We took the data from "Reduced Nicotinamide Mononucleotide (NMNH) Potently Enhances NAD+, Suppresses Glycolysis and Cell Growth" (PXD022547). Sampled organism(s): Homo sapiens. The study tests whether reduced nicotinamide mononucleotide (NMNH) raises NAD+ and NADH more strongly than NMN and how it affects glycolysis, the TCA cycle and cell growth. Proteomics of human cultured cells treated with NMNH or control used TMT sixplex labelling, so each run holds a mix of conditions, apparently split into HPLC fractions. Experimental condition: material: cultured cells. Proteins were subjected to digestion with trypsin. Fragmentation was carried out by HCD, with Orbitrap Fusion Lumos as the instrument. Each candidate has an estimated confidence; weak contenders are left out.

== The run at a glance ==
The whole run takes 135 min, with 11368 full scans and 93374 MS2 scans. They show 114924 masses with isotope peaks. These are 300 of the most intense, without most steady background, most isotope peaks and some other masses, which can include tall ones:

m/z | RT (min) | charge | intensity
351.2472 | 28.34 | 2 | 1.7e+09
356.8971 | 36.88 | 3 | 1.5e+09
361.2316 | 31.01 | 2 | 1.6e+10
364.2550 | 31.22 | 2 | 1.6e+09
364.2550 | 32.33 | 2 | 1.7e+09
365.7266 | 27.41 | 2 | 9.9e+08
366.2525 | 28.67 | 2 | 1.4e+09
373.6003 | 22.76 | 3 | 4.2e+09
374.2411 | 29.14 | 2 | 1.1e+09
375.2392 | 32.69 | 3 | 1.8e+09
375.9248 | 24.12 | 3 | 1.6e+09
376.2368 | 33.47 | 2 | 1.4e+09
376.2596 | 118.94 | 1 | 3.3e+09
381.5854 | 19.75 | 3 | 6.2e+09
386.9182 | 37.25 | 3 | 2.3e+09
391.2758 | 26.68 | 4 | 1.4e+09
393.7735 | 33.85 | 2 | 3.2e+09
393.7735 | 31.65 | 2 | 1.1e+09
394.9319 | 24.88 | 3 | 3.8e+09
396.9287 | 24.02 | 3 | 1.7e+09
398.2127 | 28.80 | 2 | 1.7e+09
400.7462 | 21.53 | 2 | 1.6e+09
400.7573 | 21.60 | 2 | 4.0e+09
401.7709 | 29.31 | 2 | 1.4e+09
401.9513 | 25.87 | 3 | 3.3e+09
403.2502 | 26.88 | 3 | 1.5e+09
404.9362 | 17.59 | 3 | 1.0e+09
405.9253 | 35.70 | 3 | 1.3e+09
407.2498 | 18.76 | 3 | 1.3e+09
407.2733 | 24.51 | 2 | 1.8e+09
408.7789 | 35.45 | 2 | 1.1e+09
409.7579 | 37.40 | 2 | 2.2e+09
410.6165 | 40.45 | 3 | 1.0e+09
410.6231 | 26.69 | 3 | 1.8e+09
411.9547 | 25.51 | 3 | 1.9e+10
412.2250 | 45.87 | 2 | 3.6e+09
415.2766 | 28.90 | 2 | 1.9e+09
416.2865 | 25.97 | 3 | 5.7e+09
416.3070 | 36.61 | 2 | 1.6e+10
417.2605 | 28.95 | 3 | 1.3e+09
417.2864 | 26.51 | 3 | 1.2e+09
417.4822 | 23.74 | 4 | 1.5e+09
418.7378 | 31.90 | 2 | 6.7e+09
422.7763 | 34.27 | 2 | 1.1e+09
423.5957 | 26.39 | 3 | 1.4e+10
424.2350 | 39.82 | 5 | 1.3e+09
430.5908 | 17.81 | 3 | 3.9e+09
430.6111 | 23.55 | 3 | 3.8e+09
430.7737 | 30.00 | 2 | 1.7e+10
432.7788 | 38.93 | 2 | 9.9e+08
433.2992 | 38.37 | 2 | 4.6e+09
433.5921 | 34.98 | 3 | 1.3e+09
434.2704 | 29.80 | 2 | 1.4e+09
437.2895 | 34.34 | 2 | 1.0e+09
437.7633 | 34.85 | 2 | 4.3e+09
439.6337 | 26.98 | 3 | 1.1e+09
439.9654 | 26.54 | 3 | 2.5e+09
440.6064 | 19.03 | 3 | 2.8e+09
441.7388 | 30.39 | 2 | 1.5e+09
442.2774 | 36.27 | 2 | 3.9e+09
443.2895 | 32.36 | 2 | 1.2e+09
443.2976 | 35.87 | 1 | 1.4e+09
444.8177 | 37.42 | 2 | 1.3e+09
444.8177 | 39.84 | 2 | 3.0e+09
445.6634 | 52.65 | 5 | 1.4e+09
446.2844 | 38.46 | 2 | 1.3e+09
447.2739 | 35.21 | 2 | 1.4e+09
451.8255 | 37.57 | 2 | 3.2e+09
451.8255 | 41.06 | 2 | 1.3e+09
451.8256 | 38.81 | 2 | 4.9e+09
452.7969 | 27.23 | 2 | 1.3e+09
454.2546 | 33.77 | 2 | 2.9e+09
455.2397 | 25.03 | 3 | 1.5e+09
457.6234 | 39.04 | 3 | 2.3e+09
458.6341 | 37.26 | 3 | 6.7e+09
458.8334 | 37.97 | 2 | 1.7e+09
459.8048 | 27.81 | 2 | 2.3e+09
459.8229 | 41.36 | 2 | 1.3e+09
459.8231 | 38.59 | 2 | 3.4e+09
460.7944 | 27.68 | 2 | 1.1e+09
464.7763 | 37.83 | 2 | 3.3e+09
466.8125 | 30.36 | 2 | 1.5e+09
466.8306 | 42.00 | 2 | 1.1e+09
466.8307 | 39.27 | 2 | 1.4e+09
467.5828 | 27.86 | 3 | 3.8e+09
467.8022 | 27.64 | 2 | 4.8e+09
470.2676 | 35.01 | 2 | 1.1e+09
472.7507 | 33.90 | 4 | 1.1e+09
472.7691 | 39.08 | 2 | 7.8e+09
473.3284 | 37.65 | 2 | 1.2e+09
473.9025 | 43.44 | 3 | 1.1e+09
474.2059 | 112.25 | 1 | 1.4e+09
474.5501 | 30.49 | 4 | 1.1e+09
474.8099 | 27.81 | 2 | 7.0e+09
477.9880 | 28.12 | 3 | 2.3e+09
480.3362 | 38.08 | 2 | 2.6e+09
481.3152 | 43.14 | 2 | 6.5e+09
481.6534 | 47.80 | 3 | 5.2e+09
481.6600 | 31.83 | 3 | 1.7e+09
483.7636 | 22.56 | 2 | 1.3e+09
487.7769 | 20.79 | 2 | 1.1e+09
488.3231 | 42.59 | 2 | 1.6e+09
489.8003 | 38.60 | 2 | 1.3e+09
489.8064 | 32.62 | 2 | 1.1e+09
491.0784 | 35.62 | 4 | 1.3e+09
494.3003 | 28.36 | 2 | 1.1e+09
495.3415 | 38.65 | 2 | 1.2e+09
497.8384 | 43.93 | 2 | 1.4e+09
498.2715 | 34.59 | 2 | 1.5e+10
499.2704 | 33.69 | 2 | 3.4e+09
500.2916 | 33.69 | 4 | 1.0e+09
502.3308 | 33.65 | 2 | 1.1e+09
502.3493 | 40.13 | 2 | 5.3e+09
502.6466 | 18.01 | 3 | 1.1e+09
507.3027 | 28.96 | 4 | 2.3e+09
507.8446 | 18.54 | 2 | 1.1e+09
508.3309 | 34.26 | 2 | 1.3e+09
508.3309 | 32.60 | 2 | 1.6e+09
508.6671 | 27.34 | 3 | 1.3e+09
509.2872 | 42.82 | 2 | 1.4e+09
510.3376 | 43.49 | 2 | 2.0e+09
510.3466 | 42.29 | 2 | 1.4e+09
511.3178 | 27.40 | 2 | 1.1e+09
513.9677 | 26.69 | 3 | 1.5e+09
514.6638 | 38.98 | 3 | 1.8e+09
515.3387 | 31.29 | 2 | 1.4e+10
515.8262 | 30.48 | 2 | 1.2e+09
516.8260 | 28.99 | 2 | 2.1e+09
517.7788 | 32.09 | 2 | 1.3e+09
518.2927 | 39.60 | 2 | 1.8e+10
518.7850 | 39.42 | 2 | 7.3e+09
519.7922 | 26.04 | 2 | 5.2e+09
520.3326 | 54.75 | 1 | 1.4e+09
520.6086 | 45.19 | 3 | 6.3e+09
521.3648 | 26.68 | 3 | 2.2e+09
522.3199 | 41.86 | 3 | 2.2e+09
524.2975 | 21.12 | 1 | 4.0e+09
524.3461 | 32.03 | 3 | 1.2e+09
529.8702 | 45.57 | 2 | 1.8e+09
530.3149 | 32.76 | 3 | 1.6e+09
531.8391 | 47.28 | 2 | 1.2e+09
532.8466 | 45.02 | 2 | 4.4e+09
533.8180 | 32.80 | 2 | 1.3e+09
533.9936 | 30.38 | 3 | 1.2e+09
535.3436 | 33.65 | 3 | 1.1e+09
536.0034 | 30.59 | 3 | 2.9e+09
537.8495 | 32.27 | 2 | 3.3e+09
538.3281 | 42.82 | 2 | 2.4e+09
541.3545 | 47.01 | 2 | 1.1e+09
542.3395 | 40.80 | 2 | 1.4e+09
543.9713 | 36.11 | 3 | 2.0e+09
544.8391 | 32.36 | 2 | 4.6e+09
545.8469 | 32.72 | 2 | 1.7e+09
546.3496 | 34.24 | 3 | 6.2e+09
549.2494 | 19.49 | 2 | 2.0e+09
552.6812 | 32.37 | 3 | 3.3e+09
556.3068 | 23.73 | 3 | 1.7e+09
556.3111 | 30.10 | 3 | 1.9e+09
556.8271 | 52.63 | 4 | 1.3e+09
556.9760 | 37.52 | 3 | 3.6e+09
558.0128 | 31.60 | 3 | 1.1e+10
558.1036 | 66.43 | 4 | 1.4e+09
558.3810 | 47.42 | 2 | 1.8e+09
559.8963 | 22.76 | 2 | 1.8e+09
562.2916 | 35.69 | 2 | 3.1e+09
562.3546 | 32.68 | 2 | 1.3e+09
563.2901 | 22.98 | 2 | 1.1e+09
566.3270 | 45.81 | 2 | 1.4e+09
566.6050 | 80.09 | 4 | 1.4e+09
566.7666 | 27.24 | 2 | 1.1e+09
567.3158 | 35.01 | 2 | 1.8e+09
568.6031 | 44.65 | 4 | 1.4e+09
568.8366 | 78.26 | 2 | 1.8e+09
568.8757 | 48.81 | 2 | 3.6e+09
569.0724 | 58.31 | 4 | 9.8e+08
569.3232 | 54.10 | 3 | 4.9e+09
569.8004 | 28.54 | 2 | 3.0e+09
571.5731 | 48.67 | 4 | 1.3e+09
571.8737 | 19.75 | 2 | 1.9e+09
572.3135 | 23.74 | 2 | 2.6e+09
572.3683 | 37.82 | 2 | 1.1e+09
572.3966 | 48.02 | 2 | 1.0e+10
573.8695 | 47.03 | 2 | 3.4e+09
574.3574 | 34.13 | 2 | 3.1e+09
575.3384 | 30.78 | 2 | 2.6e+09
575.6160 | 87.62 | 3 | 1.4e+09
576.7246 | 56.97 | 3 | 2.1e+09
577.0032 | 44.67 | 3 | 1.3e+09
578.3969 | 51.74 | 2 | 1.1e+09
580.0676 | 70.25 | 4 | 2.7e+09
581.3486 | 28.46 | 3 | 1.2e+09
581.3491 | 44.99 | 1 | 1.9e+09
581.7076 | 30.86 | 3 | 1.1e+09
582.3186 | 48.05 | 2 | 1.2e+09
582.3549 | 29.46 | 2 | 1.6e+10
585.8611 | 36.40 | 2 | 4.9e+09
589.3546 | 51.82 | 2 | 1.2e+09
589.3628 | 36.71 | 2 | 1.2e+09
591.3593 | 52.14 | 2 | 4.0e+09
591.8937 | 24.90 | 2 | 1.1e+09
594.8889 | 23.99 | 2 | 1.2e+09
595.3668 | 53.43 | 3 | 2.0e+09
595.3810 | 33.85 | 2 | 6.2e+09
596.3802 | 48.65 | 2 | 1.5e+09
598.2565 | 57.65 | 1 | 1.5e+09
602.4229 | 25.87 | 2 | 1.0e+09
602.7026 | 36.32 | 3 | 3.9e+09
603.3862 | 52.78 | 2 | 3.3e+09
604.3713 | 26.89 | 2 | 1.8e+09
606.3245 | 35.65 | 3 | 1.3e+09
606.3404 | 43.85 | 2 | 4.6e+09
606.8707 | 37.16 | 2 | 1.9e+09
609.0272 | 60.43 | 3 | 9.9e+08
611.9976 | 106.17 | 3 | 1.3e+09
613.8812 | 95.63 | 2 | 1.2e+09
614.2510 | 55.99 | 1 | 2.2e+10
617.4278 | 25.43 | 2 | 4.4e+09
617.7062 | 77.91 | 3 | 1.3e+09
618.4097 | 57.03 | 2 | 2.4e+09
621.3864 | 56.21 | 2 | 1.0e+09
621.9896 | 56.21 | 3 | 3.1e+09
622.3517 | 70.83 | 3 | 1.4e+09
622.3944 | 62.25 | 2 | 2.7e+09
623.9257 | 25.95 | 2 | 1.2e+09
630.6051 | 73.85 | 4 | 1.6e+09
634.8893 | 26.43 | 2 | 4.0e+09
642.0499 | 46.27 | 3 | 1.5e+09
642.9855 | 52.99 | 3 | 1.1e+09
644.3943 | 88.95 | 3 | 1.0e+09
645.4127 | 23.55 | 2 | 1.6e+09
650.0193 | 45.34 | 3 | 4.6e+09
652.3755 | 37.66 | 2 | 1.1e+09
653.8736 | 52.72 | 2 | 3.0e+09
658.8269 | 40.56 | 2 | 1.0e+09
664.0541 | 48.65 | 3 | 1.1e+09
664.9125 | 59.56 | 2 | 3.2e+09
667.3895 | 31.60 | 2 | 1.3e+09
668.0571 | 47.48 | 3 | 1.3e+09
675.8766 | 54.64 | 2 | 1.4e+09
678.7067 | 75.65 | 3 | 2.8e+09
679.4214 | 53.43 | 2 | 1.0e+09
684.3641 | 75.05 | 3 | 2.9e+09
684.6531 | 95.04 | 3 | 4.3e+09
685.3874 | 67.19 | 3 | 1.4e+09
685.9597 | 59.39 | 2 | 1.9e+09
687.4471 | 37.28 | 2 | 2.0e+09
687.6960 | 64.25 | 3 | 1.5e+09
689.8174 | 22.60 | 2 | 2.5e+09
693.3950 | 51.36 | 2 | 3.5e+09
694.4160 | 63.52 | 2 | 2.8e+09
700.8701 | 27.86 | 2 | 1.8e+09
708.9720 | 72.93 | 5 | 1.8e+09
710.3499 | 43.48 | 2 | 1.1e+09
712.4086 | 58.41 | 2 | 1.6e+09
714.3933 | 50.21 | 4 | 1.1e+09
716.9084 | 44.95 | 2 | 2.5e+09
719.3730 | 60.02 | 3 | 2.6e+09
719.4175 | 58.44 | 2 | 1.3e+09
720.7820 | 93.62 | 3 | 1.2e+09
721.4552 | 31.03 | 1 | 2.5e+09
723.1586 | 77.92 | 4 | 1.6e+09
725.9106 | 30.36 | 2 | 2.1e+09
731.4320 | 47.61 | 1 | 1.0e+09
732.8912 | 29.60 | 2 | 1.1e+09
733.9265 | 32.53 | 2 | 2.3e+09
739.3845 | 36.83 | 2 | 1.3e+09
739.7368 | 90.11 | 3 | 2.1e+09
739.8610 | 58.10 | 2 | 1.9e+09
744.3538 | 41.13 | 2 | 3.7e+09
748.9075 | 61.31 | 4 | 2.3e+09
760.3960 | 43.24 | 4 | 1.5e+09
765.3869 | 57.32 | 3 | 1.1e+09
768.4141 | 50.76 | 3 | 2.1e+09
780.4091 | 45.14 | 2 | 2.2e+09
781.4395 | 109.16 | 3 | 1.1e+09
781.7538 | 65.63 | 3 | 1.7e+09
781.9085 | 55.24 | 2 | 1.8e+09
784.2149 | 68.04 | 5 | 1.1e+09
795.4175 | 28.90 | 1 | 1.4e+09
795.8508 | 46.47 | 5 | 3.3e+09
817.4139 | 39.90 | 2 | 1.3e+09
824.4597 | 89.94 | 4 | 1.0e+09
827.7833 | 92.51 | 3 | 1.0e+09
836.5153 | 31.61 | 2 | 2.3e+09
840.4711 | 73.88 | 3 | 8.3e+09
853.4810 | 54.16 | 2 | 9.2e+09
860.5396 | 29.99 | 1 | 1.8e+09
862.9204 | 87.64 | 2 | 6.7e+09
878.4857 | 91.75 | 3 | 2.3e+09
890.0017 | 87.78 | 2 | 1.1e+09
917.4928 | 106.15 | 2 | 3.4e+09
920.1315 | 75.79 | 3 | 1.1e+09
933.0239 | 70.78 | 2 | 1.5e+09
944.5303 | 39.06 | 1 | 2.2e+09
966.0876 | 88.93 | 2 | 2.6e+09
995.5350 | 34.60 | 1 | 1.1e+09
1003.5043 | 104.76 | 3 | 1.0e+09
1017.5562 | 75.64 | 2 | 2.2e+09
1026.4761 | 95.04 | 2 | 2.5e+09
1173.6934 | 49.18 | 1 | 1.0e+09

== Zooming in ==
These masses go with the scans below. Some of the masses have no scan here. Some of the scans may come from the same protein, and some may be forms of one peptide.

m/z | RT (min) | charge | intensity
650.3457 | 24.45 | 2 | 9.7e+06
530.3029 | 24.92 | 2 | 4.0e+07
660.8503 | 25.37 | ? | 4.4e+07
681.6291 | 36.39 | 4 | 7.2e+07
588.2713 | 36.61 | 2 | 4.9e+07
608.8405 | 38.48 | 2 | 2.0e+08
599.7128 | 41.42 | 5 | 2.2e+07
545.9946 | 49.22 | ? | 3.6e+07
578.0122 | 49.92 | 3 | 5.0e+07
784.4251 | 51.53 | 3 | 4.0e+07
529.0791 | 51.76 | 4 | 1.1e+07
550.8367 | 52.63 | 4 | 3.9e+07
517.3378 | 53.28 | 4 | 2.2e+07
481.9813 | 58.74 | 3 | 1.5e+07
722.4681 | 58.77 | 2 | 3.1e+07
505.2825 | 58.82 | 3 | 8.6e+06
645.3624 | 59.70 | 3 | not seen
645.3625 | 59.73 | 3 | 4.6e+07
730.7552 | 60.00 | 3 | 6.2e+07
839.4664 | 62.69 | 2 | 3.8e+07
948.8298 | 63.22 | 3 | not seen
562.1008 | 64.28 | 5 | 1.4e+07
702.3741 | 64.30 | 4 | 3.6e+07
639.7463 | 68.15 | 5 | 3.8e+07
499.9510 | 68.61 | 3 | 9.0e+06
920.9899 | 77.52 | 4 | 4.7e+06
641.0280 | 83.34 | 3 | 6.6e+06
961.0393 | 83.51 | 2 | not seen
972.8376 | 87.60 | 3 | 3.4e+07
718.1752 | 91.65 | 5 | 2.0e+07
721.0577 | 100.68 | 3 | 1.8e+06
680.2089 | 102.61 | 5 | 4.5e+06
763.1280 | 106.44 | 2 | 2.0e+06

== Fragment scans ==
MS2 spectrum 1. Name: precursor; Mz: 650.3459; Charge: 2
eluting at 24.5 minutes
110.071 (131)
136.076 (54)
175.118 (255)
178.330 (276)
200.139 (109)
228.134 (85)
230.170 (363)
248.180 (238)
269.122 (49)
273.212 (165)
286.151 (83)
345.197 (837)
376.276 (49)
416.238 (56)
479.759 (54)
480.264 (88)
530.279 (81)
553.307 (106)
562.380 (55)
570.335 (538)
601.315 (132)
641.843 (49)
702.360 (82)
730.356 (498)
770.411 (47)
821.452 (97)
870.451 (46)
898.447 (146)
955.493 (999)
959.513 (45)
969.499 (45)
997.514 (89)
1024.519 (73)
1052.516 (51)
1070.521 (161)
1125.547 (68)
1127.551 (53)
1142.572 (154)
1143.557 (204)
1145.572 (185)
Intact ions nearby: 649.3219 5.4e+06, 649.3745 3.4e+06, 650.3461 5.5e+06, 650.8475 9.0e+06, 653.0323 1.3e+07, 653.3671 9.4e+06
Assigned peaks: {"175.12": "y1", "570.34": "y5", "770.41": "y7", "955.49": "y9", "345.20": "b1", "416.24": "b2", "530.28": "b3", "601.32": "b4", "730.36": "b5", "898.45": "b7", "997.51": "b8", "286.15": "y2-NH3", "553.31": "y5-NH3", "702.36": "a5", "870.45": "a7", "200.14": "internal VQ-CO", "228.13": "internal VQ", "230.17": "cleaved tag"}
Candidate: [TMT6plex]-N[Deamidated]ANAEPAVQR
Certainty: very high

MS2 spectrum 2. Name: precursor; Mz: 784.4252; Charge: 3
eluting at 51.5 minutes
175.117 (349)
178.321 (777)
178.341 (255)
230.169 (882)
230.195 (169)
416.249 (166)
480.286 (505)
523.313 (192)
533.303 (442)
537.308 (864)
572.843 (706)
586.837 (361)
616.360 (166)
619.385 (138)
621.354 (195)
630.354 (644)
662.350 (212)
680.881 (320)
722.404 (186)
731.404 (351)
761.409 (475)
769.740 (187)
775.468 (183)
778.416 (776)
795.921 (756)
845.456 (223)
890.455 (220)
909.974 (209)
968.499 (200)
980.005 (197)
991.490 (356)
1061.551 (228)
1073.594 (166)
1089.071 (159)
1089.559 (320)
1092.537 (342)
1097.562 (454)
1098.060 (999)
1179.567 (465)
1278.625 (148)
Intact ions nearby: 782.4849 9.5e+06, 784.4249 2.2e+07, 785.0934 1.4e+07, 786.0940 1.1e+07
Assigned peaks: {"175.12": "y1", "533.30": "y5", "662.35": "y6", "761.41": "y7", "890.46": "y8", "991.49": "y9", "1092.54": "y10", "1179.57": "y11", "1278.63": "y12", "968.50": "y16²⁺", "416.25": "b1", "480.29": "b4²⁺", "1073.59": "b5", "537.31": "b5²⁺", "586.84": "b6²⁺", "630.35": "b7²⁺", "680.88": "b8²⁺", "731.40": "b9²⁺", "795.92": "b10²⁺", "845.46": "b11²⁺", "909.97": "b12²⁺", "1089.07": "b16²⁺", "621.35": "b7-H2O²⁺", "722.40": "b9-H2O²⁺", "980.01": "b14-H2O²⁺", "778.42": "parent-H2O³⁺", "230.17": "cleaved tag"}
Candidate: [TMT6plex]-WK[TMT6plex]GENVSTTEVEGTLSR
Certainty: very high

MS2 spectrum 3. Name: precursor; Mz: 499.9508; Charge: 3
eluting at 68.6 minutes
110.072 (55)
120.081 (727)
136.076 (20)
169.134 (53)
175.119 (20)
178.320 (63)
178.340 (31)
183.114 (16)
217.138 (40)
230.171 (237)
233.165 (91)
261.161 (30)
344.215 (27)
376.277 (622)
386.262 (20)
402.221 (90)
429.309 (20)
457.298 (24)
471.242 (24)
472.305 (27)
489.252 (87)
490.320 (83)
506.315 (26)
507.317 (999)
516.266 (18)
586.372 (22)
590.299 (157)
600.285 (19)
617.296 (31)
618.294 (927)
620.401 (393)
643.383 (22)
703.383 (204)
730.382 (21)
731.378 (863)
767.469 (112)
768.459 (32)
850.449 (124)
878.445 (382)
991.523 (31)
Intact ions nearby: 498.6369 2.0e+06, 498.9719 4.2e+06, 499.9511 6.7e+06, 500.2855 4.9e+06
Assigned peaks: {"376.28": "y1", "507.32": "y2", "620.40": "y3", "767.47": "y4", "731.38": "b5", "878.45": "b6", "991.52": "b7", "703.38": "a5", "850.45": "a6", "233.17": "internal FL-CO", "261.16": "internal FL", "120.08": "imm(F)", "230.17": "cleaved tag"}
Candidate: [TMT6plex]-DVDTAFLMK[TMT6plex]
Certainty: high

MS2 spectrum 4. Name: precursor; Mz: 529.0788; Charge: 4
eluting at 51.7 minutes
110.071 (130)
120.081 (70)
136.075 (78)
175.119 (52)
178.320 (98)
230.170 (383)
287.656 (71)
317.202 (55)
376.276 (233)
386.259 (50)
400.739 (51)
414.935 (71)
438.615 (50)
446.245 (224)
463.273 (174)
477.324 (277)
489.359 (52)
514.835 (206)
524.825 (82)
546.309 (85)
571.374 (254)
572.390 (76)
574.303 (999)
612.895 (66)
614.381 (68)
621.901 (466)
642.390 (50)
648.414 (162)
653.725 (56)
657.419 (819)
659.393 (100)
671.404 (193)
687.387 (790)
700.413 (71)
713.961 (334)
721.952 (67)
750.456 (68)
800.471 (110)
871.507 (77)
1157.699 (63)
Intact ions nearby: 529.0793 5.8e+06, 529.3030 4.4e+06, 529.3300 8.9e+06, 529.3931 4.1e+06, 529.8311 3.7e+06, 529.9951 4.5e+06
Assigned peaks: {"376.28": "y1", "477.32": "y2", "614.38": "y3", "671.40": "y4", "514.84": "y5²⁺", "571.37": "y6²⁺", "621.90": "y7²⁺", "414.94": "y7³⁺", "657.42": "y8²⁺", "438.62": "y8³⁺", "713.96": "y9²⁺", "317.20": "b1", "446.25": "b2", "574.30": "b3", "687.39": "b4", "800.47": "b5", "871.51": "b6", "721.95": "b9²⁺", "750.46": "b10²⁺", "612.90": "y7-H2O²⁺", "648.41": "y8-H2O²⁺", "546.31": "a3", "659.39": "a4", "524.83": "parent-NH3⁴⁺", "110.07": "imm(H)", "230.17": "cleaved tag"}
Candidate: [TMT6plex]-SEQILATLK[TMT6plex]GHTK[TMT6plex]
Certainty: very high

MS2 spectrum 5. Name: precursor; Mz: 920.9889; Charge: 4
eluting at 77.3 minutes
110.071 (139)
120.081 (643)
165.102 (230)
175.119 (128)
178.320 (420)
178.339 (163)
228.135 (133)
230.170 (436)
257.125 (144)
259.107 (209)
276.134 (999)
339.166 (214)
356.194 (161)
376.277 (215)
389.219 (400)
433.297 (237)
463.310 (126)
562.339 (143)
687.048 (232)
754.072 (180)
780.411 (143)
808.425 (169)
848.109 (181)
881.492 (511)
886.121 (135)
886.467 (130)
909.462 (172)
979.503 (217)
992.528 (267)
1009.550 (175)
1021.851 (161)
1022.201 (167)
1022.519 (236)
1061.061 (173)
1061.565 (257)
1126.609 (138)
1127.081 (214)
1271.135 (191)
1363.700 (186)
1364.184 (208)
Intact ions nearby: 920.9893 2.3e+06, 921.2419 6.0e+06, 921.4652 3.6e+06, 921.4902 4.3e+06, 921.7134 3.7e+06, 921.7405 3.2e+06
Assigned peaks: {"376.28": "y1", "463.31": "y2", "881.49": "y6", "1009.55": "y7", "992.53": "y13²⁺", "1061.06": "y14²⁺", "1271.14": "y18²⁺", "276.13": "b2", "389.22": "b3", "259.11": "b2-NH3", "228.14": "internal VQ", "257.13": "internal QQ", "356.19": "internal VQQ", "110.07": "imm(H)", "120.08": "imm(F)", "230.17": "cleaved tag", "1061.57": "y14²⁺ isotope"}
Candidate: FQLLVQQVALGTMMHC[Carbamidomethyl]QTLK[TMT6plex]DQPSAYSK[TMT6plex]
Certainty: high

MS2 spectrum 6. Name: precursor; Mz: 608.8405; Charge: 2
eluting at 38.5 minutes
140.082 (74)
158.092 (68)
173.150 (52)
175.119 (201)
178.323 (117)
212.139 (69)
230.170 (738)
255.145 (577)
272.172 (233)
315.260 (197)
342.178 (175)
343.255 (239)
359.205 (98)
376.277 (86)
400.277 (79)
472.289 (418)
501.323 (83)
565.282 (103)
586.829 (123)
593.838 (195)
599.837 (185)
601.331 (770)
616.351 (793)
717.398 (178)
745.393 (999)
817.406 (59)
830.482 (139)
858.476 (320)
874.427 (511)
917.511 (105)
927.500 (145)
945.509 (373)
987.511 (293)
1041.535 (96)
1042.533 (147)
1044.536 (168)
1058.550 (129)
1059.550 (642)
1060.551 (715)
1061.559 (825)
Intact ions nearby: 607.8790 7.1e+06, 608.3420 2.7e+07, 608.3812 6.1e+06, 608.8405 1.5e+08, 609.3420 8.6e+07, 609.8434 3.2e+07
Assigned peaks: {"175.12": "y1", "272.17": "y2", "359.21": "y3", "472.29": "y4", "601.33": "y5", "817.41": "y7", "874.43": "y8", "343.26": "b1", "400.28": "b2", "501.32": "b3", "616.35": "b4", "745.39": "b5", "858.48": "b6", "945.51": "b7", "158.09": "y1-NH3", "255.15": "y2-NH3", "342.18": "y3-NH3", "927.50": "b7-H2O", "315.26": "a1", "717.40": "a5", "830.48": "a6", "917.51": "a7", "599.84": "parent-H2O²⁺", "230.17": "cleaved tag"}
Candidate: [TMT6plex]-LGTDEISPR
Certainty: very high

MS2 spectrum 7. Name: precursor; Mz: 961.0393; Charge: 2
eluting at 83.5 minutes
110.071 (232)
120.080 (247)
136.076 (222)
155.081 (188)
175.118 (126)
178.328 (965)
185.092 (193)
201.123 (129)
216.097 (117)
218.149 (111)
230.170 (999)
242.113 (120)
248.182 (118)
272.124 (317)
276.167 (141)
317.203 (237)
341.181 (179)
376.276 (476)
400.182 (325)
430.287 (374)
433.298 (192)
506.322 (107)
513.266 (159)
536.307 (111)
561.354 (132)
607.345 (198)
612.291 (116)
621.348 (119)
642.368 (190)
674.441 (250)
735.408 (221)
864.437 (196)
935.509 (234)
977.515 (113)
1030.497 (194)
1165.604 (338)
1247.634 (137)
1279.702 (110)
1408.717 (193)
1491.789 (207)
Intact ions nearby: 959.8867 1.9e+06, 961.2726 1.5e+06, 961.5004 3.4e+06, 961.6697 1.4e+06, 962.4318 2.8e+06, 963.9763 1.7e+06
Assigned peaks: {"376.28": "y1", "433.30": "y2", "561.35": "y3", "674.44": "y4", "1279.70": "y9", "1491.79": "y11", "317.20": "b1", "430.29": "b2", "642.37": "b4", "1247.63": "b9", "120.08": "imm(F)", "230.17": "cleaved tag"}
Candidate: [TMT6plex]-SLPDFTELDLQGK[TMT6plex]
Certainty: very high

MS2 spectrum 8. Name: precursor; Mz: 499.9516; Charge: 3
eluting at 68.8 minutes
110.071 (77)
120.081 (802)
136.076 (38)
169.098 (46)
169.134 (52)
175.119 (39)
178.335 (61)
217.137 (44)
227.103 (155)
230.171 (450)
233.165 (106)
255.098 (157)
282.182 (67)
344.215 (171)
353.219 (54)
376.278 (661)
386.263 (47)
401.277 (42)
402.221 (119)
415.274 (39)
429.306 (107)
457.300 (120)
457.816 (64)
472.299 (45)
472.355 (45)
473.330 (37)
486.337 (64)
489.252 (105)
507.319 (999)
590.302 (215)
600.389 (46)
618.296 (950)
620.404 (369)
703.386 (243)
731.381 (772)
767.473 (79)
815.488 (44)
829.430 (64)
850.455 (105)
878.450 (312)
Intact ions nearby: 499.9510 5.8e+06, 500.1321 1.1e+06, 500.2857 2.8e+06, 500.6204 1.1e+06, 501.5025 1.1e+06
The same precursor as scan 3 and at about the same time. Shared peaks include scan 3's b5, b6, y1, y2, y3 and y4.
Assigned peaks: {"376.28": "y1", "507.32": "y2", "620.40": "y3", "767.47": "y4", "731.38": "b5", "878.45": "b6", "703.39": "a5", "850.46": "a6", "120.08": "imm(F)", "230.17": "cleaved tag"}
Candidate: [TMT6plex]-DVDTAFLMK[TMT6plex]
Certainty: high

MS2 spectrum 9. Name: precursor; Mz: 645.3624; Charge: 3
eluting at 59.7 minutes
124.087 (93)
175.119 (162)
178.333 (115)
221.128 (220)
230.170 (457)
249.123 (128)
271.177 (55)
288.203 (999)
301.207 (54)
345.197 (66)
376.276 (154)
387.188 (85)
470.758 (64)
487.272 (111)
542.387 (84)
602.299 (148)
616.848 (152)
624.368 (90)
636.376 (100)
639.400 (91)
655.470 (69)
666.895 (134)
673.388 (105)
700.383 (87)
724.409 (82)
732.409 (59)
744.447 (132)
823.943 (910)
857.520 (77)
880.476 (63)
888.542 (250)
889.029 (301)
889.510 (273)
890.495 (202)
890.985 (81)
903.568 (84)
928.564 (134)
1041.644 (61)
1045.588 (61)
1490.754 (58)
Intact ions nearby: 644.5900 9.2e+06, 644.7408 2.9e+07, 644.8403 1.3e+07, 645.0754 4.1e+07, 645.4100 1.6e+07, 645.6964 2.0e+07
Assigned peaks: {"175.12": "y1", "288.20": "y2", "666.90": "y9²⁺", "724.41": "y10²⁺", "301.21": "b1", "487.27": "b3", "602.30": "b4", "616.85": "b8²⁺", "673.39": "b9²⁺", "823.94": "b11²⁺", "271.18": "y2-NH3", "1041.64": "y6-H2O", "230.17": "cleaved tag"}
Candidate: [TMT6plex]-AADDSSVK[TMT6plex]LWDLR
Certainty: very high

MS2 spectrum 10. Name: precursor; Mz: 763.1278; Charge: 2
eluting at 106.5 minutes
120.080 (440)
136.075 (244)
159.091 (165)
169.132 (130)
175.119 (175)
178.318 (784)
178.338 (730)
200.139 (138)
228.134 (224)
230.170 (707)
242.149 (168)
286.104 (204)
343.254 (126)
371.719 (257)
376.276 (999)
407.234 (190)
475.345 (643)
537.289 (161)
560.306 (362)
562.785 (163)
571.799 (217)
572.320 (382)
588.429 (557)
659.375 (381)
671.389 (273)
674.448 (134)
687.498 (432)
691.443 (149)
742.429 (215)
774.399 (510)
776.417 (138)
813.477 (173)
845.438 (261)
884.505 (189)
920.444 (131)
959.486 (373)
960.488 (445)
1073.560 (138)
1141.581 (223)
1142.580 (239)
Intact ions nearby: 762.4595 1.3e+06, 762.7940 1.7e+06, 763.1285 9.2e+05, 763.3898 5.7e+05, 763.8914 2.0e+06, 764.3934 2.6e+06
Assigned peaks: -
Candidate: unassigned

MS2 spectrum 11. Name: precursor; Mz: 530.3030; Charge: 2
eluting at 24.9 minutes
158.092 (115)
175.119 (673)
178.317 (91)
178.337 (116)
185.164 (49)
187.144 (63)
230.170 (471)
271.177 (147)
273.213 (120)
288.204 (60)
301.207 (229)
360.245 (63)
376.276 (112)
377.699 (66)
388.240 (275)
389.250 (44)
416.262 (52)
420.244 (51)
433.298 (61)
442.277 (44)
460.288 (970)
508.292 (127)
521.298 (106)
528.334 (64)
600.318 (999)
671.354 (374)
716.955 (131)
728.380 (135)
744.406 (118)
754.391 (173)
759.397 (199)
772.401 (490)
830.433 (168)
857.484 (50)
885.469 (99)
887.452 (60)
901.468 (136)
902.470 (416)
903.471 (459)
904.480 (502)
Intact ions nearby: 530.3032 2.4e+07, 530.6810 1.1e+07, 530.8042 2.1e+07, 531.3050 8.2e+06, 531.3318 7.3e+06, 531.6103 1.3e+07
Assigned peaks: {"175.12": "y1", "288.20": "y2", "389.25": "y3", "460.29": "y4", "759.40": "y7", "301.21": "b1", "388.24": "b2", "600.32": "b4", "671.35": "b5", "772.40": "b6", "158.09": "y1-NH3", "271.18": "y2-NH3", "442.28": "y4-H2O", "754.39": "b6-H2O", "273.21": "a1", "360.25": "a2", "744.41": "a6", "521.30": "parent-H2O²⁺", "230.17": "cleaved tag"}
Candidate: [TMT6plex]-ASPDATIR
Certainty: very high

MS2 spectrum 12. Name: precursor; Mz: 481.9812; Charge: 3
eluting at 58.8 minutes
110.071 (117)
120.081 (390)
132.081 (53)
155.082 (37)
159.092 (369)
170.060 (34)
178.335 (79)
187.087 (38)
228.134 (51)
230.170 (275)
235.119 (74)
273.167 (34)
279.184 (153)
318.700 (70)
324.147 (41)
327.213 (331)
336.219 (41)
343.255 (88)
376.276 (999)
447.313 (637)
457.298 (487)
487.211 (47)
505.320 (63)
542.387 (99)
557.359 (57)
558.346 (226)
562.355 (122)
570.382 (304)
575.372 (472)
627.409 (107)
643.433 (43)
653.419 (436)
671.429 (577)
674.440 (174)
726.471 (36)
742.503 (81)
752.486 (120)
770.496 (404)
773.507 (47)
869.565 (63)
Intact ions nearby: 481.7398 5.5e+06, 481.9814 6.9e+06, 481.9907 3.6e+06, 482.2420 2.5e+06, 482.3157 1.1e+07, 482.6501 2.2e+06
Assigned peaks: {"376.28": "y1", "447.31": "y2", "575.37": "y3", "674.44": "y4", "773.51": "y5", "343.26": "b1", "457.30": "b2", "570.38": "b3", "671.43": "b4", "770.50": "b5", "869.57": "b6", "557.36": "y3-H2O", "558.35": "y3-NH3", "653.42": "b4-H2O", "752.49": "b5-H2O", "542.39": "a3", "643.43": "a4", "742.50": "a5", "228.13": "internal NI", "230.17": "cleaved tag"}
Candidate: [TMT6plex]-LNITVVQAK[TMT6plex]
Certainty: very high

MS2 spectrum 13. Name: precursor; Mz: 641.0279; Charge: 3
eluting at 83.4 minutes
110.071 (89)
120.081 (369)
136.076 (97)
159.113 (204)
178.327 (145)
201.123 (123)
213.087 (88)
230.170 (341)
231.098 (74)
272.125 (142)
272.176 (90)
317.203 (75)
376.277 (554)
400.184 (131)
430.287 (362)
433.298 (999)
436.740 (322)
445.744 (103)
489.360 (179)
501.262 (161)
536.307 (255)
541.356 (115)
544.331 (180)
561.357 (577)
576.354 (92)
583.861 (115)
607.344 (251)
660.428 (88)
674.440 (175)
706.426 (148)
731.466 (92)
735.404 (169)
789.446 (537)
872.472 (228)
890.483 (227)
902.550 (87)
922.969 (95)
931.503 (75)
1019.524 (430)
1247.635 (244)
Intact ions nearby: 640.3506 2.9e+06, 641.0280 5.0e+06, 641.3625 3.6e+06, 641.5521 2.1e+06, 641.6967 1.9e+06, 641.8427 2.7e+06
Same neutral mass as scan 7, in a different charge state and at about the same time. The peaks in common include scan 7's b1, b2, b9, y1, y2, y3 and y4.
Assigned peaks: {"376.28": "y1", "433.30": "y2", "561.36": "y3", "674.44": "y4", "902.55": "y6", "317.20": "b1", "430.29": "b2", "890.48": "b6", "1019.52": "b7", "1247.64": "b9", "544.33": "y3-NH3", "872.47": "b6-H2O", "213.09": "internal PD", "231.10": "internal TE", "120.08": "imm(F)", "230.17": "cleaved tag"}
Candidate: [TMT6plex]-SLPDFTELDLQGK[TMT6plex]
Certainty: very high

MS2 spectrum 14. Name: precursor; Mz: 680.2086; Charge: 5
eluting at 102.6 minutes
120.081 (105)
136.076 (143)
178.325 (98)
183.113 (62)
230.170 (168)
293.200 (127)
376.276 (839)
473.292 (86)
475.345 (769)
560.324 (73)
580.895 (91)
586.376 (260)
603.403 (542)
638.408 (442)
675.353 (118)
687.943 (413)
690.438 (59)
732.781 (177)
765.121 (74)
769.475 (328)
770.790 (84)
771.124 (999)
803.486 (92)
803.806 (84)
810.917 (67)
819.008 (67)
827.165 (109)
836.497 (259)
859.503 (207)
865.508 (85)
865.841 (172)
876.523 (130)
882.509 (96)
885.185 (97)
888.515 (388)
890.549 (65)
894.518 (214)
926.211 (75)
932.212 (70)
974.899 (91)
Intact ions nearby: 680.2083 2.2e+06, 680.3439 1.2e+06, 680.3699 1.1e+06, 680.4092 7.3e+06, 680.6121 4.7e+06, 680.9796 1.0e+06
Assigned peaks: {"376.28": "y1", "475.35": "y2", "603.40": "y3", "890.55": "y6", "690.44": "b4", "580.90": "b6²⁺", "638.41": "b7²⁺", "687.94": "b8²⁺", "769.48": "b9²⁺", "819.01": "b10²⁺", "876.52": "b11²⁺", "732.78": "b13³⁺", "771.12": "b14³⁺", "836.50": "b16³⁺", "865.51": "b17³⁺", "894.52": "b18³⁺", "932.21": "b19³⁺", "974.90": "b20³⁺", "586.38": "y3-NH3", "473.29": "internal K[TMT6plex]D", "560.32": "internal DSK[TMT6plex]", "675.35": "internal DSK[TMT6plex]D", "120.08": "imm(F)", "136.08": "imm(Y)", "230.17": "cleaved tag", "865.84": "b17³⁺ isotope"}
Candidate: [TMT6plex]-LLSFLK[TMT6plex]DVYVDSK[TMT6plex]DPVSSLQVK[TMT6plex]
Certainty: very high

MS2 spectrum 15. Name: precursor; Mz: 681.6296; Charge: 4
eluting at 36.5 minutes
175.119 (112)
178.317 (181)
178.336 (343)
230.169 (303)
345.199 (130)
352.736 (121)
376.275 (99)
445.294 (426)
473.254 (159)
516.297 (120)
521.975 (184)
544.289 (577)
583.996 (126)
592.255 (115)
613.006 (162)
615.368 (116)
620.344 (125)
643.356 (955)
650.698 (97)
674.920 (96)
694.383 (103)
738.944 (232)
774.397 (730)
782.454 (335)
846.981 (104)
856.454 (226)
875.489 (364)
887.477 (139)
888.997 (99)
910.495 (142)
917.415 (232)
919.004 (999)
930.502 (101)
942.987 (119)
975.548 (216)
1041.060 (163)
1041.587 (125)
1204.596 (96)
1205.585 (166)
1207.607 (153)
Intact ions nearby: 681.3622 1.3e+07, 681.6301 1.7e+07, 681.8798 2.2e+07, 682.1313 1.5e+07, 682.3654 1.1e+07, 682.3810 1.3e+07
Assigned peaks: {"175.12": "y1", "352.74": "y4²⁺", "674.92": "y8²⁺", "738.94": "y10²⁺", "782.45": "y11²⁺", "521.98": "y11³⁺", "846.98": "y12²⁺", "875.49": "y13²⁺", "584.00": "y13³⁺", "919.00": "y14²⁺", "613.01": "y14³⁺", "975.55": "y15²⁺", "650.70": "y15³⁺", "1041.06": "y16²⁺", "694.38": "y16³⁺", "345.20": "b1", "473.25": "b2", "544.29": "b3", "643.36": "b4", "774.40": "b5", "887.48": "b6", "910.50": "y14-NH3²⁺", "516.30": "a3", "230.17": "cleaved tag"}
Candidate: [TMT6plex]-DQAVMISGESGAGK[TMT6plex]TEATK[TMT6plex]R
Certainty: very high

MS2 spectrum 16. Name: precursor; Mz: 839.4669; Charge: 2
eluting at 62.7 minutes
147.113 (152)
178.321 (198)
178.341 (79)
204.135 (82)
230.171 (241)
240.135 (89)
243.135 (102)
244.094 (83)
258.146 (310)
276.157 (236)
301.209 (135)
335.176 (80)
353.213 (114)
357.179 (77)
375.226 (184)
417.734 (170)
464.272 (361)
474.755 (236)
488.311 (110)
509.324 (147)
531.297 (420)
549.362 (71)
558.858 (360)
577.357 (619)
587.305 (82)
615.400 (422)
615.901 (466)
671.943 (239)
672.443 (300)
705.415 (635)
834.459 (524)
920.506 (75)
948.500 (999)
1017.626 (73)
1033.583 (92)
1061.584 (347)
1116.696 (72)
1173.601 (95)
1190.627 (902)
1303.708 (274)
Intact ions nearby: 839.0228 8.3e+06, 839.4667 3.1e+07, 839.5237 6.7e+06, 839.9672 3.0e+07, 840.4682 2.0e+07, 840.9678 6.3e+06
Assigned peaks: -
Candidate: unidentified

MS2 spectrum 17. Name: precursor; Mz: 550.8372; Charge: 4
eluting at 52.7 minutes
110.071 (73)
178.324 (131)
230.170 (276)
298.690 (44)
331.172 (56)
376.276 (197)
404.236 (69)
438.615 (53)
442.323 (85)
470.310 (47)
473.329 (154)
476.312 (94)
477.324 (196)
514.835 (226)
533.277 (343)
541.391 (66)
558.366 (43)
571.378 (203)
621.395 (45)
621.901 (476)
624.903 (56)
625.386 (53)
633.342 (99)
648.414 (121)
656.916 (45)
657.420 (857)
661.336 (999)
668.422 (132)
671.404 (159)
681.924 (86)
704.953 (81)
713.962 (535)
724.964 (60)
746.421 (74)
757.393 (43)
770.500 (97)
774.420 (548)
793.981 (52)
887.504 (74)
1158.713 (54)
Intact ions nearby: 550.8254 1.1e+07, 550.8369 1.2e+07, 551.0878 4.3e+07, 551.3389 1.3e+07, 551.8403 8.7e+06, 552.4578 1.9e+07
Relative to scan 4, the neutral mass is about 87.03 Da heavier. Recurring here: scan 4's y2, y4, y5²⁺, y6²⁺, y7²⁺, y8²⁺, y8³⁺ and y9²⁺. Shifted by that mass: scan 4's b1 to 404.24 (b2 here), b2 to 533.28 (b3 here), b3 to 661.34 (b4 here), b4 to 774.42 (b5 here), b5 to 887.50 (b6 here).
Assigned peaks: {"376.28": "y1", "477.32": "y2", "671.40": "y4", "514.84": "y5²⁺", "571.38": "y6²⁺", "621.90": "y7²⁺", "657.42": "y8²⁺", "438.62": "y8³⁺", "713.96": "y9²⁺", "476.31": "y9³⁺", "770.50": "y10²⁺", "404.24": "b2", "533.28": "b3", "661.34": "b4", "774.42": "b5", "887.50": "b6", "793.98": "b11²⁺", "298.69": "y3-H2O²⁺", "648.41": "y8-H2O²⁺", "704.95": "y9-H2O²⁺", "757.39": "b5-NH3", "633.34": "a4", "746.42": "a5", "110.07": "imm(H)", "230.17": "cleaved tag"}
Candidate: [TMT6plex]-SSEQILATLK[TMT6plex]GHTK[TMT6plex]
Certainty: very high

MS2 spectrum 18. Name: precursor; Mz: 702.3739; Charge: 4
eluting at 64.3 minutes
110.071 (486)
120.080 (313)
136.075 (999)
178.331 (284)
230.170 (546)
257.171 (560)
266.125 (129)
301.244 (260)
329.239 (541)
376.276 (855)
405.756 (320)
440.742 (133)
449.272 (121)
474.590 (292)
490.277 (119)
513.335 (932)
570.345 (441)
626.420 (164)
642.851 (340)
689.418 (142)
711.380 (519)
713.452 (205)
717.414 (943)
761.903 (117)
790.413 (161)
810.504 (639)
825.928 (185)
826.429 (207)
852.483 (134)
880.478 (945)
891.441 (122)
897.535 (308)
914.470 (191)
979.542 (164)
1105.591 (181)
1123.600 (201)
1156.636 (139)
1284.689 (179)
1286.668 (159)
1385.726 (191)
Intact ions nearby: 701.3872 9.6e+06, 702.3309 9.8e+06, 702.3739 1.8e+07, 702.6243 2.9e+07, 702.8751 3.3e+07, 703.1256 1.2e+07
Assigned peaks: {"376.28": "y1", "513.34": "y2", "257.17": "y2²⁺", "626.42": "y3", "713.45": "y4", "810.50": "y5", "405.76": "y5²⁺", "897.54": "y6", "449.27": "y6²⁺", "1156.64": "y8", "1284.69": "y10", "642.85": "y10²⁺", "711.38": "y11²⁺", "474.59": "y11³⁺", "914.47": "y15²⁺", "329.24": "b1", "570.35": "b4", "717.41": "b5", "880.48": "b6", "979.54": "b7", "1123.60": "b9", "1286.67": "b10", "1385.73": "b11", "761.90": "b12²⁺", "790.41": "b13²⁺", "825.93": "b14²⁺", "891.44": "b15²⁺", "1105.59": "b9-H2O", "301.24": "a1", "689.42": "a5", "852.48": "a6", "266.13": "internal HGA", "110.07": "imm(H)", "120.08": "imm(F)", "136.08": "imm(Y)", "230.17": "cleaved tag", "826.43": "b14²⁺ isotope"}
Candidate: [TMT6plex]-VPSGFYVGSYVHGAMQSPSLHK[TMT6plex]
Certainty: very high

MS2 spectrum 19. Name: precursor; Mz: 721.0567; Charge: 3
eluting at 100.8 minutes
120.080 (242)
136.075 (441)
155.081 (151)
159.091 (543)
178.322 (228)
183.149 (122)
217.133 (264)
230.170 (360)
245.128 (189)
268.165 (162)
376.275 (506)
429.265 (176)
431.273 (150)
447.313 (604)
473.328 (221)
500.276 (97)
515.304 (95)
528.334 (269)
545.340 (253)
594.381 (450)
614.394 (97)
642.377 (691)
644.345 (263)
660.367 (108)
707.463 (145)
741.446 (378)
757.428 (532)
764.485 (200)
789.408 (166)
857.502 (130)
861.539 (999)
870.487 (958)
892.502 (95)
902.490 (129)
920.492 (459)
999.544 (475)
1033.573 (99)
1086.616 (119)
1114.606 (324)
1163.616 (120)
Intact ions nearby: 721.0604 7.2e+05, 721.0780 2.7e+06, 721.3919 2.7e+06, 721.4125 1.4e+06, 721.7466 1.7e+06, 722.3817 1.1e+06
Assigned peaks: {"545.34": "y5", "660.37": "y6", "789.41": "y7", "902.49": "y8", "999.54": "y9", "500.28": "y9²⁺", "515.30": "b3", "644.35": "b4", "757.43": "b5", "920.49": "b6", "1033.57": "b7", "892.50": "a6", "136.08": "imm(Y)", "230.17": "cleaved tag"}
Candidate: [TMT6plex]-IGDELYLEPLEDGLSLR
Certainty: very high
Probably co-isolated: [TMT6plex]-AAGVNVEPFWPGLFAK[TMT6plex], charge 3, m/z 721.08; its peaks: y1 376.28, b3 429.27, y2 447.31, b4 528.33, y3 594.38, b5 642.38, y4 707.46, b6 741.45, y5 764.49, y6 861.54, b7 870.49, b9 1114.61

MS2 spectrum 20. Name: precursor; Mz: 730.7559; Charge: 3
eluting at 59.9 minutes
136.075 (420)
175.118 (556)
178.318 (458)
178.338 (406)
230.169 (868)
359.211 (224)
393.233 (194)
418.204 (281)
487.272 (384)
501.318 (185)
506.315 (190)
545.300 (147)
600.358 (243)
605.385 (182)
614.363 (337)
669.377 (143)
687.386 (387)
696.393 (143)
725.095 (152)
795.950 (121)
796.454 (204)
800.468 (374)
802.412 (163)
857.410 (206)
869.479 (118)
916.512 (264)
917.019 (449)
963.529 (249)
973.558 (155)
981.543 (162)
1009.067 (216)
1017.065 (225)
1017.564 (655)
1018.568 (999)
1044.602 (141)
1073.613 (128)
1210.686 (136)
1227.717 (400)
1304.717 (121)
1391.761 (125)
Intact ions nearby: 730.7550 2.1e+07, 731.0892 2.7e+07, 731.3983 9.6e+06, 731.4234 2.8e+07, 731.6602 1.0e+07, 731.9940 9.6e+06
Assigned peaks: {"175.12": "y1", "545.30": "y5", "501.32": "y7²⁺", "1227.72": "y9", "614.36": "y9²⁺", "795.95": "y12²⁺", "359.21": "b1", "487.27": "b2", "600.36": "b3", "687.39": "b4", "800.47": "b5", "963.53": "b6", "916.51": "b12²⁺", "1210.69": "y9-NH3", "669.38": "b4-H2O", "136.08": "imm(Y)", "230.17": "cleaved tag", "796.45": "y12²⁺ isotope", "917.02": "b12²⁺ isotope"}
Candidate: [TMT6plex]-EQISLYPEVK[TMT6plex]GEIAR
Certainty: very high

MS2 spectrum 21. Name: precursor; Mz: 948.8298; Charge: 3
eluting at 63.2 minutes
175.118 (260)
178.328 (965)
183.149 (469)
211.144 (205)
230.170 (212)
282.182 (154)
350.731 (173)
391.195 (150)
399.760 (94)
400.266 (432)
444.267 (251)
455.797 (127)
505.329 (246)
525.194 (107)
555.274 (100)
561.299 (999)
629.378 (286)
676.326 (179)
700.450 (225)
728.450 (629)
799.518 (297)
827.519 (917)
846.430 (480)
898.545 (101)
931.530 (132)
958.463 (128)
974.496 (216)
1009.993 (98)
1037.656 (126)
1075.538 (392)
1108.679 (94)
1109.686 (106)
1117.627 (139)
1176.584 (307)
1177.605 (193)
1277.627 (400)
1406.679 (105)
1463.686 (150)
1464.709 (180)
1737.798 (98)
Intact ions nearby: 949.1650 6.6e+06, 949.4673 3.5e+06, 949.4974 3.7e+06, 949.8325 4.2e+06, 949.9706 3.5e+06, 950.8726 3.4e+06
Assigned peaks: {"175.12": "y1", "391.20": "y3", "561.30": "y5", "676.33": "y6", "846.43": "y8", "974.50": "y9", "1075.54": "y10", "1176.58": "y11", "1277.63": "y12", "1406.68": "y13", "1463.69": "y14", "629.38": "b4", "728.45": "b5", "827.52": "b6", "1037.66": "b8", "1108.68": "b9", "700.45": "a5", "183.15": "internal PL-CO", "211.14": "internal PL", "282.18": "internal PLA", "555.27": "internal PLAGTD", "230.17": "cleaved tag", "1109.69": "b9 isotope"}
Candidate: VDK[TMT6plex]GVVPLAGTDGETTTQGLDGLSER
Certainty: very high

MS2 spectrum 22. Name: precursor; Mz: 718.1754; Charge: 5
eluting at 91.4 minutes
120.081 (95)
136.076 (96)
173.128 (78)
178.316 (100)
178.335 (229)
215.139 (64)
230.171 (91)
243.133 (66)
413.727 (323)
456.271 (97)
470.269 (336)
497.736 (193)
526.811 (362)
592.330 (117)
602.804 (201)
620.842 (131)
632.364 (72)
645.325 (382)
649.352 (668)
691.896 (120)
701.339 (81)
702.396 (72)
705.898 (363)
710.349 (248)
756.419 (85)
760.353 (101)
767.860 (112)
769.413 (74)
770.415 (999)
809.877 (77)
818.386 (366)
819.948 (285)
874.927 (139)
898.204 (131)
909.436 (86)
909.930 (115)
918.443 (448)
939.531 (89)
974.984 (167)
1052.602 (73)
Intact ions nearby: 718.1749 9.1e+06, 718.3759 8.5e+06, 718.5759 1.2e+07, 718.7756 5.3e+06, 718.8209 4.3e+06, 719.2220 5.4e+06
Assigned peaks: {"645.33": "y5", "760.35": "y6", "497.74": "y8²⁺", "602.80": "y10²⁺", "710.35": "y12²⁺", "767.86": "y13²⁺", "818.39": "y14²⁺", "874.93": "y15²⁺", "918.44": "y16²⁺", "974.98": "y17²⁺", "632.36": "b4", "413.73": "b6²⁺", "939.53": "b7", "470.27": "b7²⁺", "526.81": "b8²⁺", "592.33": "b9²⁺", "620.84": "b10²⁺", "649.35": "b11²⁺", "705.90": "b12²⁺", "770.42": "b13²⁺", "819.95": "b14²⁺", "701.34": "y12-H2O²⁺", "809.88": "y14-NH3²⁺", "909.44": "y16-H2O²⁺", "909.93": "y16-NH3²⁺", "215.14": "internal IT", "243.13": "internal LE", "230.17": "cleaved tag"}
Candidate: [TMT6plex]-LSAMHGLIMGGLEVISITDNTPIPHN[Deamidated]GC[Carbamidomethyl]RPR
Certainty: very high

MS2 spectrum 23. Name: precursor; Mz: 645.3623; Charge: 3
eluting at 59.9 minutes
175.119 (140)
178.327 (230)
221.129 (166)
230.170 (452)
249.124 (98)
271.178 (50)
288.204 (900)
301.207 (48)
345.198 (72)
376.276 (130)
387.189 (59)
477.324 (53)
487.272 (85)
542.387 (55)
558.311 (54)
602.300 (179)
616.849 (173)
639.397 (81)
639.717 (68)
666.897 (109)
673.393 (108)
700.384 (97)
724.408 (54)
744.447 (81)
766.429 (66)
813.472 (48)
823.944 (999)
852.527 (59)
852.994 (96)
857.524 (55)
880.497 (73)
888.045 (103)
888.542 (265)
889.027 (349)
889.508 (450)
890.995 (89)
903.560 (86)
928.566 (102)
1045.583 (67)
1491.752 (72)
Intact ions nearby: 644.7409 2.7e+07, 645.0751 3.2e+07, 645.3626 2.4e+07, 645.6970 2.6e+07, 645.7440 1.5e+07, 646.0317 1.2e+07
Same precursor as scan 9 and at about the same time. The peaks in common include that scan's b4, b8²⁺, b9²⁺, b11²⁺, y1, y2, y9²⁺ and y10²⁺.
Assigned peaks: {"175.12": "y1", "288.20": "y2", "666.90": "y9²⁺", "724.41": "y10²⁺", "301.21": "b1", "487.27": "b3", "602.30": "b4", "616.85": "b8²⁺", "673.39": "b9²⁺", "766.43": "b10²⁺", "823.94": "b11²⁺", "271.18": "y2-NH3", "230.17": "cleaved tag"}
Candidate: [TMT6plex]-AADDSSVK[TMT6plex]LWDLR
Certainty: very high

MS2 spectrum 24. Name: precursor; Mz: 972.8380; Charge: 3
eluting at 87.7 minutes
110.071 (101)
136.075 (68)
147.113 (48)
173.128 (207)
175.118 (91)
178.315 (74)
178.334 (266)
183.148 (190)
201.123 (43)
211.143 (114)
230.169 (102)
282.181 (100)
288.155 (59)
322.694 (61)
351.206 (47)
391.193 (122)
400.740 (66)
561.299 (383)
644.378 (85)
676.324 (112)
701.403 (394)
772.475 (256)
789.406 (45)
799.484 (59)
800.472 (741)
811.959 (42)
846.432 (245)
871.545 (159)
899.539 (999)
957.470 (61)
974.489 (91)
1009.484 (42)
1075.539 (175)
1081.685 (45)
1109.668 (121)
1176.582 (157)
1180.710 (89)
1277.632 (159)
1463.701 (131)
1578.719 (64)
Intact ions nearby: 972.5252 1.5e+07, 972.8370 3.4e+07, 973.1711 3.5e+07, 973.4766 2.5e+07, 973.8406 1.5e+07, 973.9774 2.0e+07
Relative to scan 21, the neutral mass is about 72.02 Da heavier. Shared peaks include scan 21's y5, y6, y8, y9, y10, y11, y12 and y14. Shifted by that mass: scan 21's b4 to 701.40, b5 to 800.47, b6 to 899.54, b8 to 1109.67, b9 to 1180.71.
Assigned peaks: {"175.12": "y1", "391.19": "y3", "561.30": "y5", "676.32": "y6", "789.41": "y7", "846.43": "y8", "974.49": "y9", "1075.54": "y10", "1176.58": "y11", "1277.63": "y12", "1463.70": "y14", "1578.72": "y15", "1009.48": "y20²⁺", "644.38": "b3", "322.69": "b3²⁺", "701.40": "b4", "351.21": "b4²⁺", "800.47": "b5", "400.74": "b5²⁺", "899.54": "b6", "1109.67": "b8", "1180.71": "b9", "957.47": "y9-NH3", "772.48": "a5", "871.55": "a6", "1081.69": "a8", "173.13": "internal LS-CO", "183.15": "internal PL-CO", "201.12": "internal LS", "211.14": "internal PL", "282.18": "internal PLA", "230.17": "cleaved tag"}
Candidate: [TMT6plex]-VDK[Lactyl]GVVPLAGTDGETTTQGLDGLSER
Certainty: moderate

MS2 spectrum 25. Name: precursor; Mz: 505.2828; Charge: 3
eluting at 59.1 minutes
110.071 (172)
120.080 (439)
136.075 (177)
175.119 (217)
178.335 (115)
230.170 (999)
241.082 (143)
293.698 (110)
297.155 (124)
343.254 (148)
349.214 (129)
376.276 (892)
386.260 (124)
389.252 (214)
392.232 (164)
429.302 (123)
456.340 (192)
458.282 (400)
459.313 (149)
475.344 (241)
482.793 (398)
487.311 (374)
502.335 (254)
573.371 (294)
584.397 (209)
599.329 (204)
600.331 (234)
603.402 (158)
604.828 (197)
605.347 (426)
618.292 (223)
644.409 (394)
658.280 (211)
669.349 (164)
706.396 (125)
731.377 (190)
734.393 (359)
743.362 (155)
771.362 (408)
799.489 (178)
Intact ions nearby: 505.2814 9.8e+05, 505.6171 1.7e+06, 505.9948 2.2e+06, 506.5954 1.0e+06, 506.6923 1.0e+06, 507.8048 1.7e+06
Assigned peaks: {"376.28": "y1", "392.23": "y4²⁺", "731.38": "b5", "459.31": "y2-CH4SO", "120.08": "imm(F)", "230.17": "cleaved tag"}
Candidate: [TMT6plex]-DVDTAFLM[Oxidation]K[TMT6plex]
Certainty: high

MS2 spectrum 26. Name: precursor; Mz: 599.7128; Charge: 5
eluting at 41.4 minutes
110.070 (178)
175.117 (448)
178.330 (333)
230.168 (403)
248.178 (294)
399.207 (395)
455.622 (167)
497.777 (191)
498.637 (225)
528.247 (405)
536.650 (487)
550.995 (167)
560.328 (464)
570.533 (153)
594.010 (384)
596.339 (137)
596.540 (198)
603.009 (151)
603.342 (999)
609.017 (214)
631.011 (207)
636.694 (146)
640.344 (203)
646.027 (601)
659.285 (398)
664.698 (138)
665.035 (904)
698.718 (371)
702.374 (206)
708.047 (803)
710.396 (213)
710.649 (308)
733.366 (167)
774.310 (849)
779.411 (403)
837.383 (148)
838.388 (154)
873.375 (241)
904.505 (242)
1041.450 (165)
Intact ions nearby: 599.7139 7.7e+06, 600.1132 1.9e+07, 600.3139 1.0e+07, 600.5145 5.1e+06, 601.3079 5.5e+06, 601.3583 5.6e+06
Assigned peaks: {"175.12": "y1", "399.21": "y3", "528.25": "y4", "659.29": "y5", "774.31": "y6", "873.38": "y7", "455.62": "b5³⁺", "498.64": "b6³⁺", "536.65": "b7³⁺", "560.33": "b8³⁺", "904.51": "b9²⁺", "603.34": "b9³⁺", "646.03": "b10³⁺", "665.04": "b11³⁺", "708.05": "b12³⁺", "779.41": "b14³⁺", "110.07": "imm(H)", "230.17": "cleaved tag"}
Candidate: [TMT6plex]-K[TMT6plex]LC[Carbamidomethyl]FK[TMT6plex]ENAEQGEVDMESHR
Certainty: very high

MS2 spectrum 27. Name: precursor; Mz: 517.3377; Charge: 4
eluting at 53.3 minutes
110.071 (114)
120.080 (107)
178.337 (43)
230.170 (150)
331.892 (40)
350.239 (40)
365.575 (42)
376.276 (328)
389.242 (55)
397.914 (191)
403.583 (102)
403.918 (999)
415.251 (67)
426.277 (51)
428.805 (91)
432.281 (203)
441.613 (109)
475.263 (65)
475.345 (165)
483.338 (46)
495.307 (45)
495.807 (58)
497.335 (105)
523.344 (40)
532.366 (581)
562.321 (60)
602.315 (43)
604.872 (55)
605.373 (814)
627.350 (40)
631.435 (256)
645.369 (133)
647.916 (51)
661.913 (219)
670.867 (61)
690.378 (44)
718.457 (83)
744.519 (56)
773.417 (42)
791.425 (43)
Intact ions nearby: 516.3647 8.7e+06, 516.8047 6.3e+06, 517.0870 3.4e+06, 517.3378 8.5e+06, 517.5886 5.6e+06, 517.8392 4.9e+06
Assigned peaks: {"376.28": "y1", "475.35": "y2", "532.37": "y3", "631.44": "y4", "744.52": "y5", "428.81": "b4²⁺", "497.34": "b5²⁺", "331.89": "b5³⁺", "365.58": "b6³⁺", "605.37": "b7²⁺", "403.92": "b7³⁺", "661.91": "b8²⁺", "441.61": "b8³⁺", "718.46": "b9²⁺", "110.07": "imm(H)", "230.17": "cleaved tag"}
Candidate: [TMT6plex]-VK[TMT6plex]LGHTDILVGVK[TMT6plex]
Certainty: very high

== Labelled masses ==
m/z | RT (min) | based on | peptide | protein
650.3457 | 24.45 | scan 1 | [TMT6plex]-N[Deamidated]ANAEPAVQR | CD99
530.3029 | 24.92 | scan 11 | [TMT6plex]-ASPDATIR | PRPF19
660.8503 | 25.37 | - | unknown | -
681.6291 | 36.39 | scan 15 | [TMT6plex]-DQAVMISGESGAGK[TMT6plex]TEATK[TMT6plex]R | MYO1C
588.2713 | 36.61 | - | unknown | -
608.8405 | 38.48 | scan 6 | [TMT6plex]-LGTDEISPR | MYO1C
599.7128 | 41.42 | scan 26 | [TMT6plex]-K[TMT6plex]LC[Carbamidomethyl]FK[TMT6plex]ENAEQGEVDMESHR | CD99
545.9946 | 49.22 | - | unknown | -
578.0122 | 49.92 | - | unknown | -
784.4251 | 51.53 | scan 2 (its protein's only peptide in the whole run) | [TMT6plex]-WK[TMT6plex]GENVSTTEVEGTLSR | SLC27A4 (rests on one peptide)
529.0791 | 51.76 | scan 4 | [TMT6plex]-SEQILATLK[TMT6plex]GHTK[TMT6plex] | PRPF19
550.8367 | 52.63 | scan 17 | [TMT6plex]-SSEQILATLK[TMT6plex]GHTK[TMT6plex] | PRPF19
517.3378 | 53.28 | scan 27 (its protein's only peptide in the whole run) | [TMT6plex]-VK[TMT6plex]LGHTDILVGVK[TMT6plex] | EXOSC7 (rests on one peptide)
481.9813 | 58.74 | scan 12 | [TMT6plex]-LNITVVQAK[TMT6plex] | TOLLIP
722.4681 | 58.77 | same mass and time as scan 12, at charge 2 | [TMT6plex]-LNITVVQAK[TMT6plex] | TOLLIP
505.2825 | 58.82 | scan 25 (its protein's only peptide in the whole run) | [TMT6plex]-DVDTAFLM[Oxidation]K[TMT6plex] | KRT82 (or a close relative), a contaminant (rests on one peptide)
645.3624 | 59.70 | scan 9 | [TMT6plex]-AADDSSVK[TMT6plex]LWDLR | PRPF19
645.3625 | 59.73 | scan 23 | [TMT6plex]-AADDSSVK[TMT6plex]LWDLR | PRPF19
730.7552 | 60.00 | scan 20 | [TMT6plex]-EQISLYPEVK[TMT6plex]GEIAR | NDUFAF4
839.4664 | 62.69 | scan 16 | unknown | -
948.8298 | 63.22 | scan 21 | VDK[TMT6plex]GVVPLAGTDGETTTQGLDGLSER | ALDOC
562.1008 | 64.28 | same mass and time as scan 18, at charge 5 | [TMT6plex]-VPSGFYVGSYVHGAMQSPSLHK[TMT6plex] | TSFM
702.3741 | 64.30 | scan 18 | [TMT6plex]-VPSGFYVGSYVHGAMQSPSLHK[TMT6plex] | TSFM
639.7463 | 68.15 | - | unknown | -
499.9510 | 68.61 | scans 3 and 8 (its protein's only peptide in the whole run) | [TMT6plex]-DVDTAFLMK[TMT6plex] | KRT82 (or a close relative), a contaminant (rests on one peptide)
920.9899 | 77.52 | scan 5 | FQLLVQQVALGTMMHC[Carbamidomethyl]QTLK[TMT6plex]DQPSAYSK[TMT6plex] | TSFM
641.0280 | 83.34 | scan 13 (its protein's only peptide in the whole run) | [TMT6plex]-SLPDFTELDLQGK[TMT6plex] | RFX1 (rests on one peptide)
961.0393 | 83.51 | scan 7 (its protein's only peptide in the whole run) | [TMT6plex]-SLPDFTELDLQGK[TMT6plex] | RFX1 (rests on one peptide)
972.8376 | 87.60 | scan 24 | [TMT6plex]-VDK[Lactyl]GVVPLAGTDGETTTQGLDGLSER (uncertain) | ALDOC, if the peptide is right
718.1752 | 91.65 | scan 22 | [TMT6plex]-LSAMHGLIMGGLEVISITDNTPIPHN[Deamidated]GC[Carbamidomethyl]RPR | MRPS11
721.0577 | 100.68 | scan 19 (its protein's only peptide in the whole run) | [TMT6plex]-IGDELYLEPLEDGLSLR | RAD9A (rests on one peptide)
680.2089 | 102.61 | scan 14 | [TMT6plex]-LLSFLK[TMT6plex]DVYVDSK[TMT6plex]DPVSSLQVK[TMT6plex] | NDUFAF4
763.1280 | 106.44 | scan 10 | unknown | -

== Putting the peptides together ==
- Scans 1 and 26: 2 peptides of CD99 antigen (CD99, P14209). These scans cover residues 152-180 of its 185 residues.
- Scans 4, 9, 11, 17 and 23: 4 peptides of Pre-mRNA-processing factor 19 (PRPF19, Q9UMS4). These scans cover residues 252-265, 282-289 and 410-422 of its 504 residues.
- Scans 5 and 18: 2 peptides of Elongation factor Ts, mitochondrial (TSFM, P43897). These scans cover residues 134-161 and 207-228 of its 325 residues.
- Scans 6 and 15: 2 peptides of Unconventional myosin-Ic (MYO1C, O00159). These scans cover residues 133-152 and 901-909 of its 1063 residues.
- Scans 14 and 20: 2 peptides of NADH dehydrogenase [ubiquinone] 1 alpha subcomplex assembly factor 4 (NDUFAF4, Q9P032). These scans cover residues 42-56 and 61-82 of its 175 residues.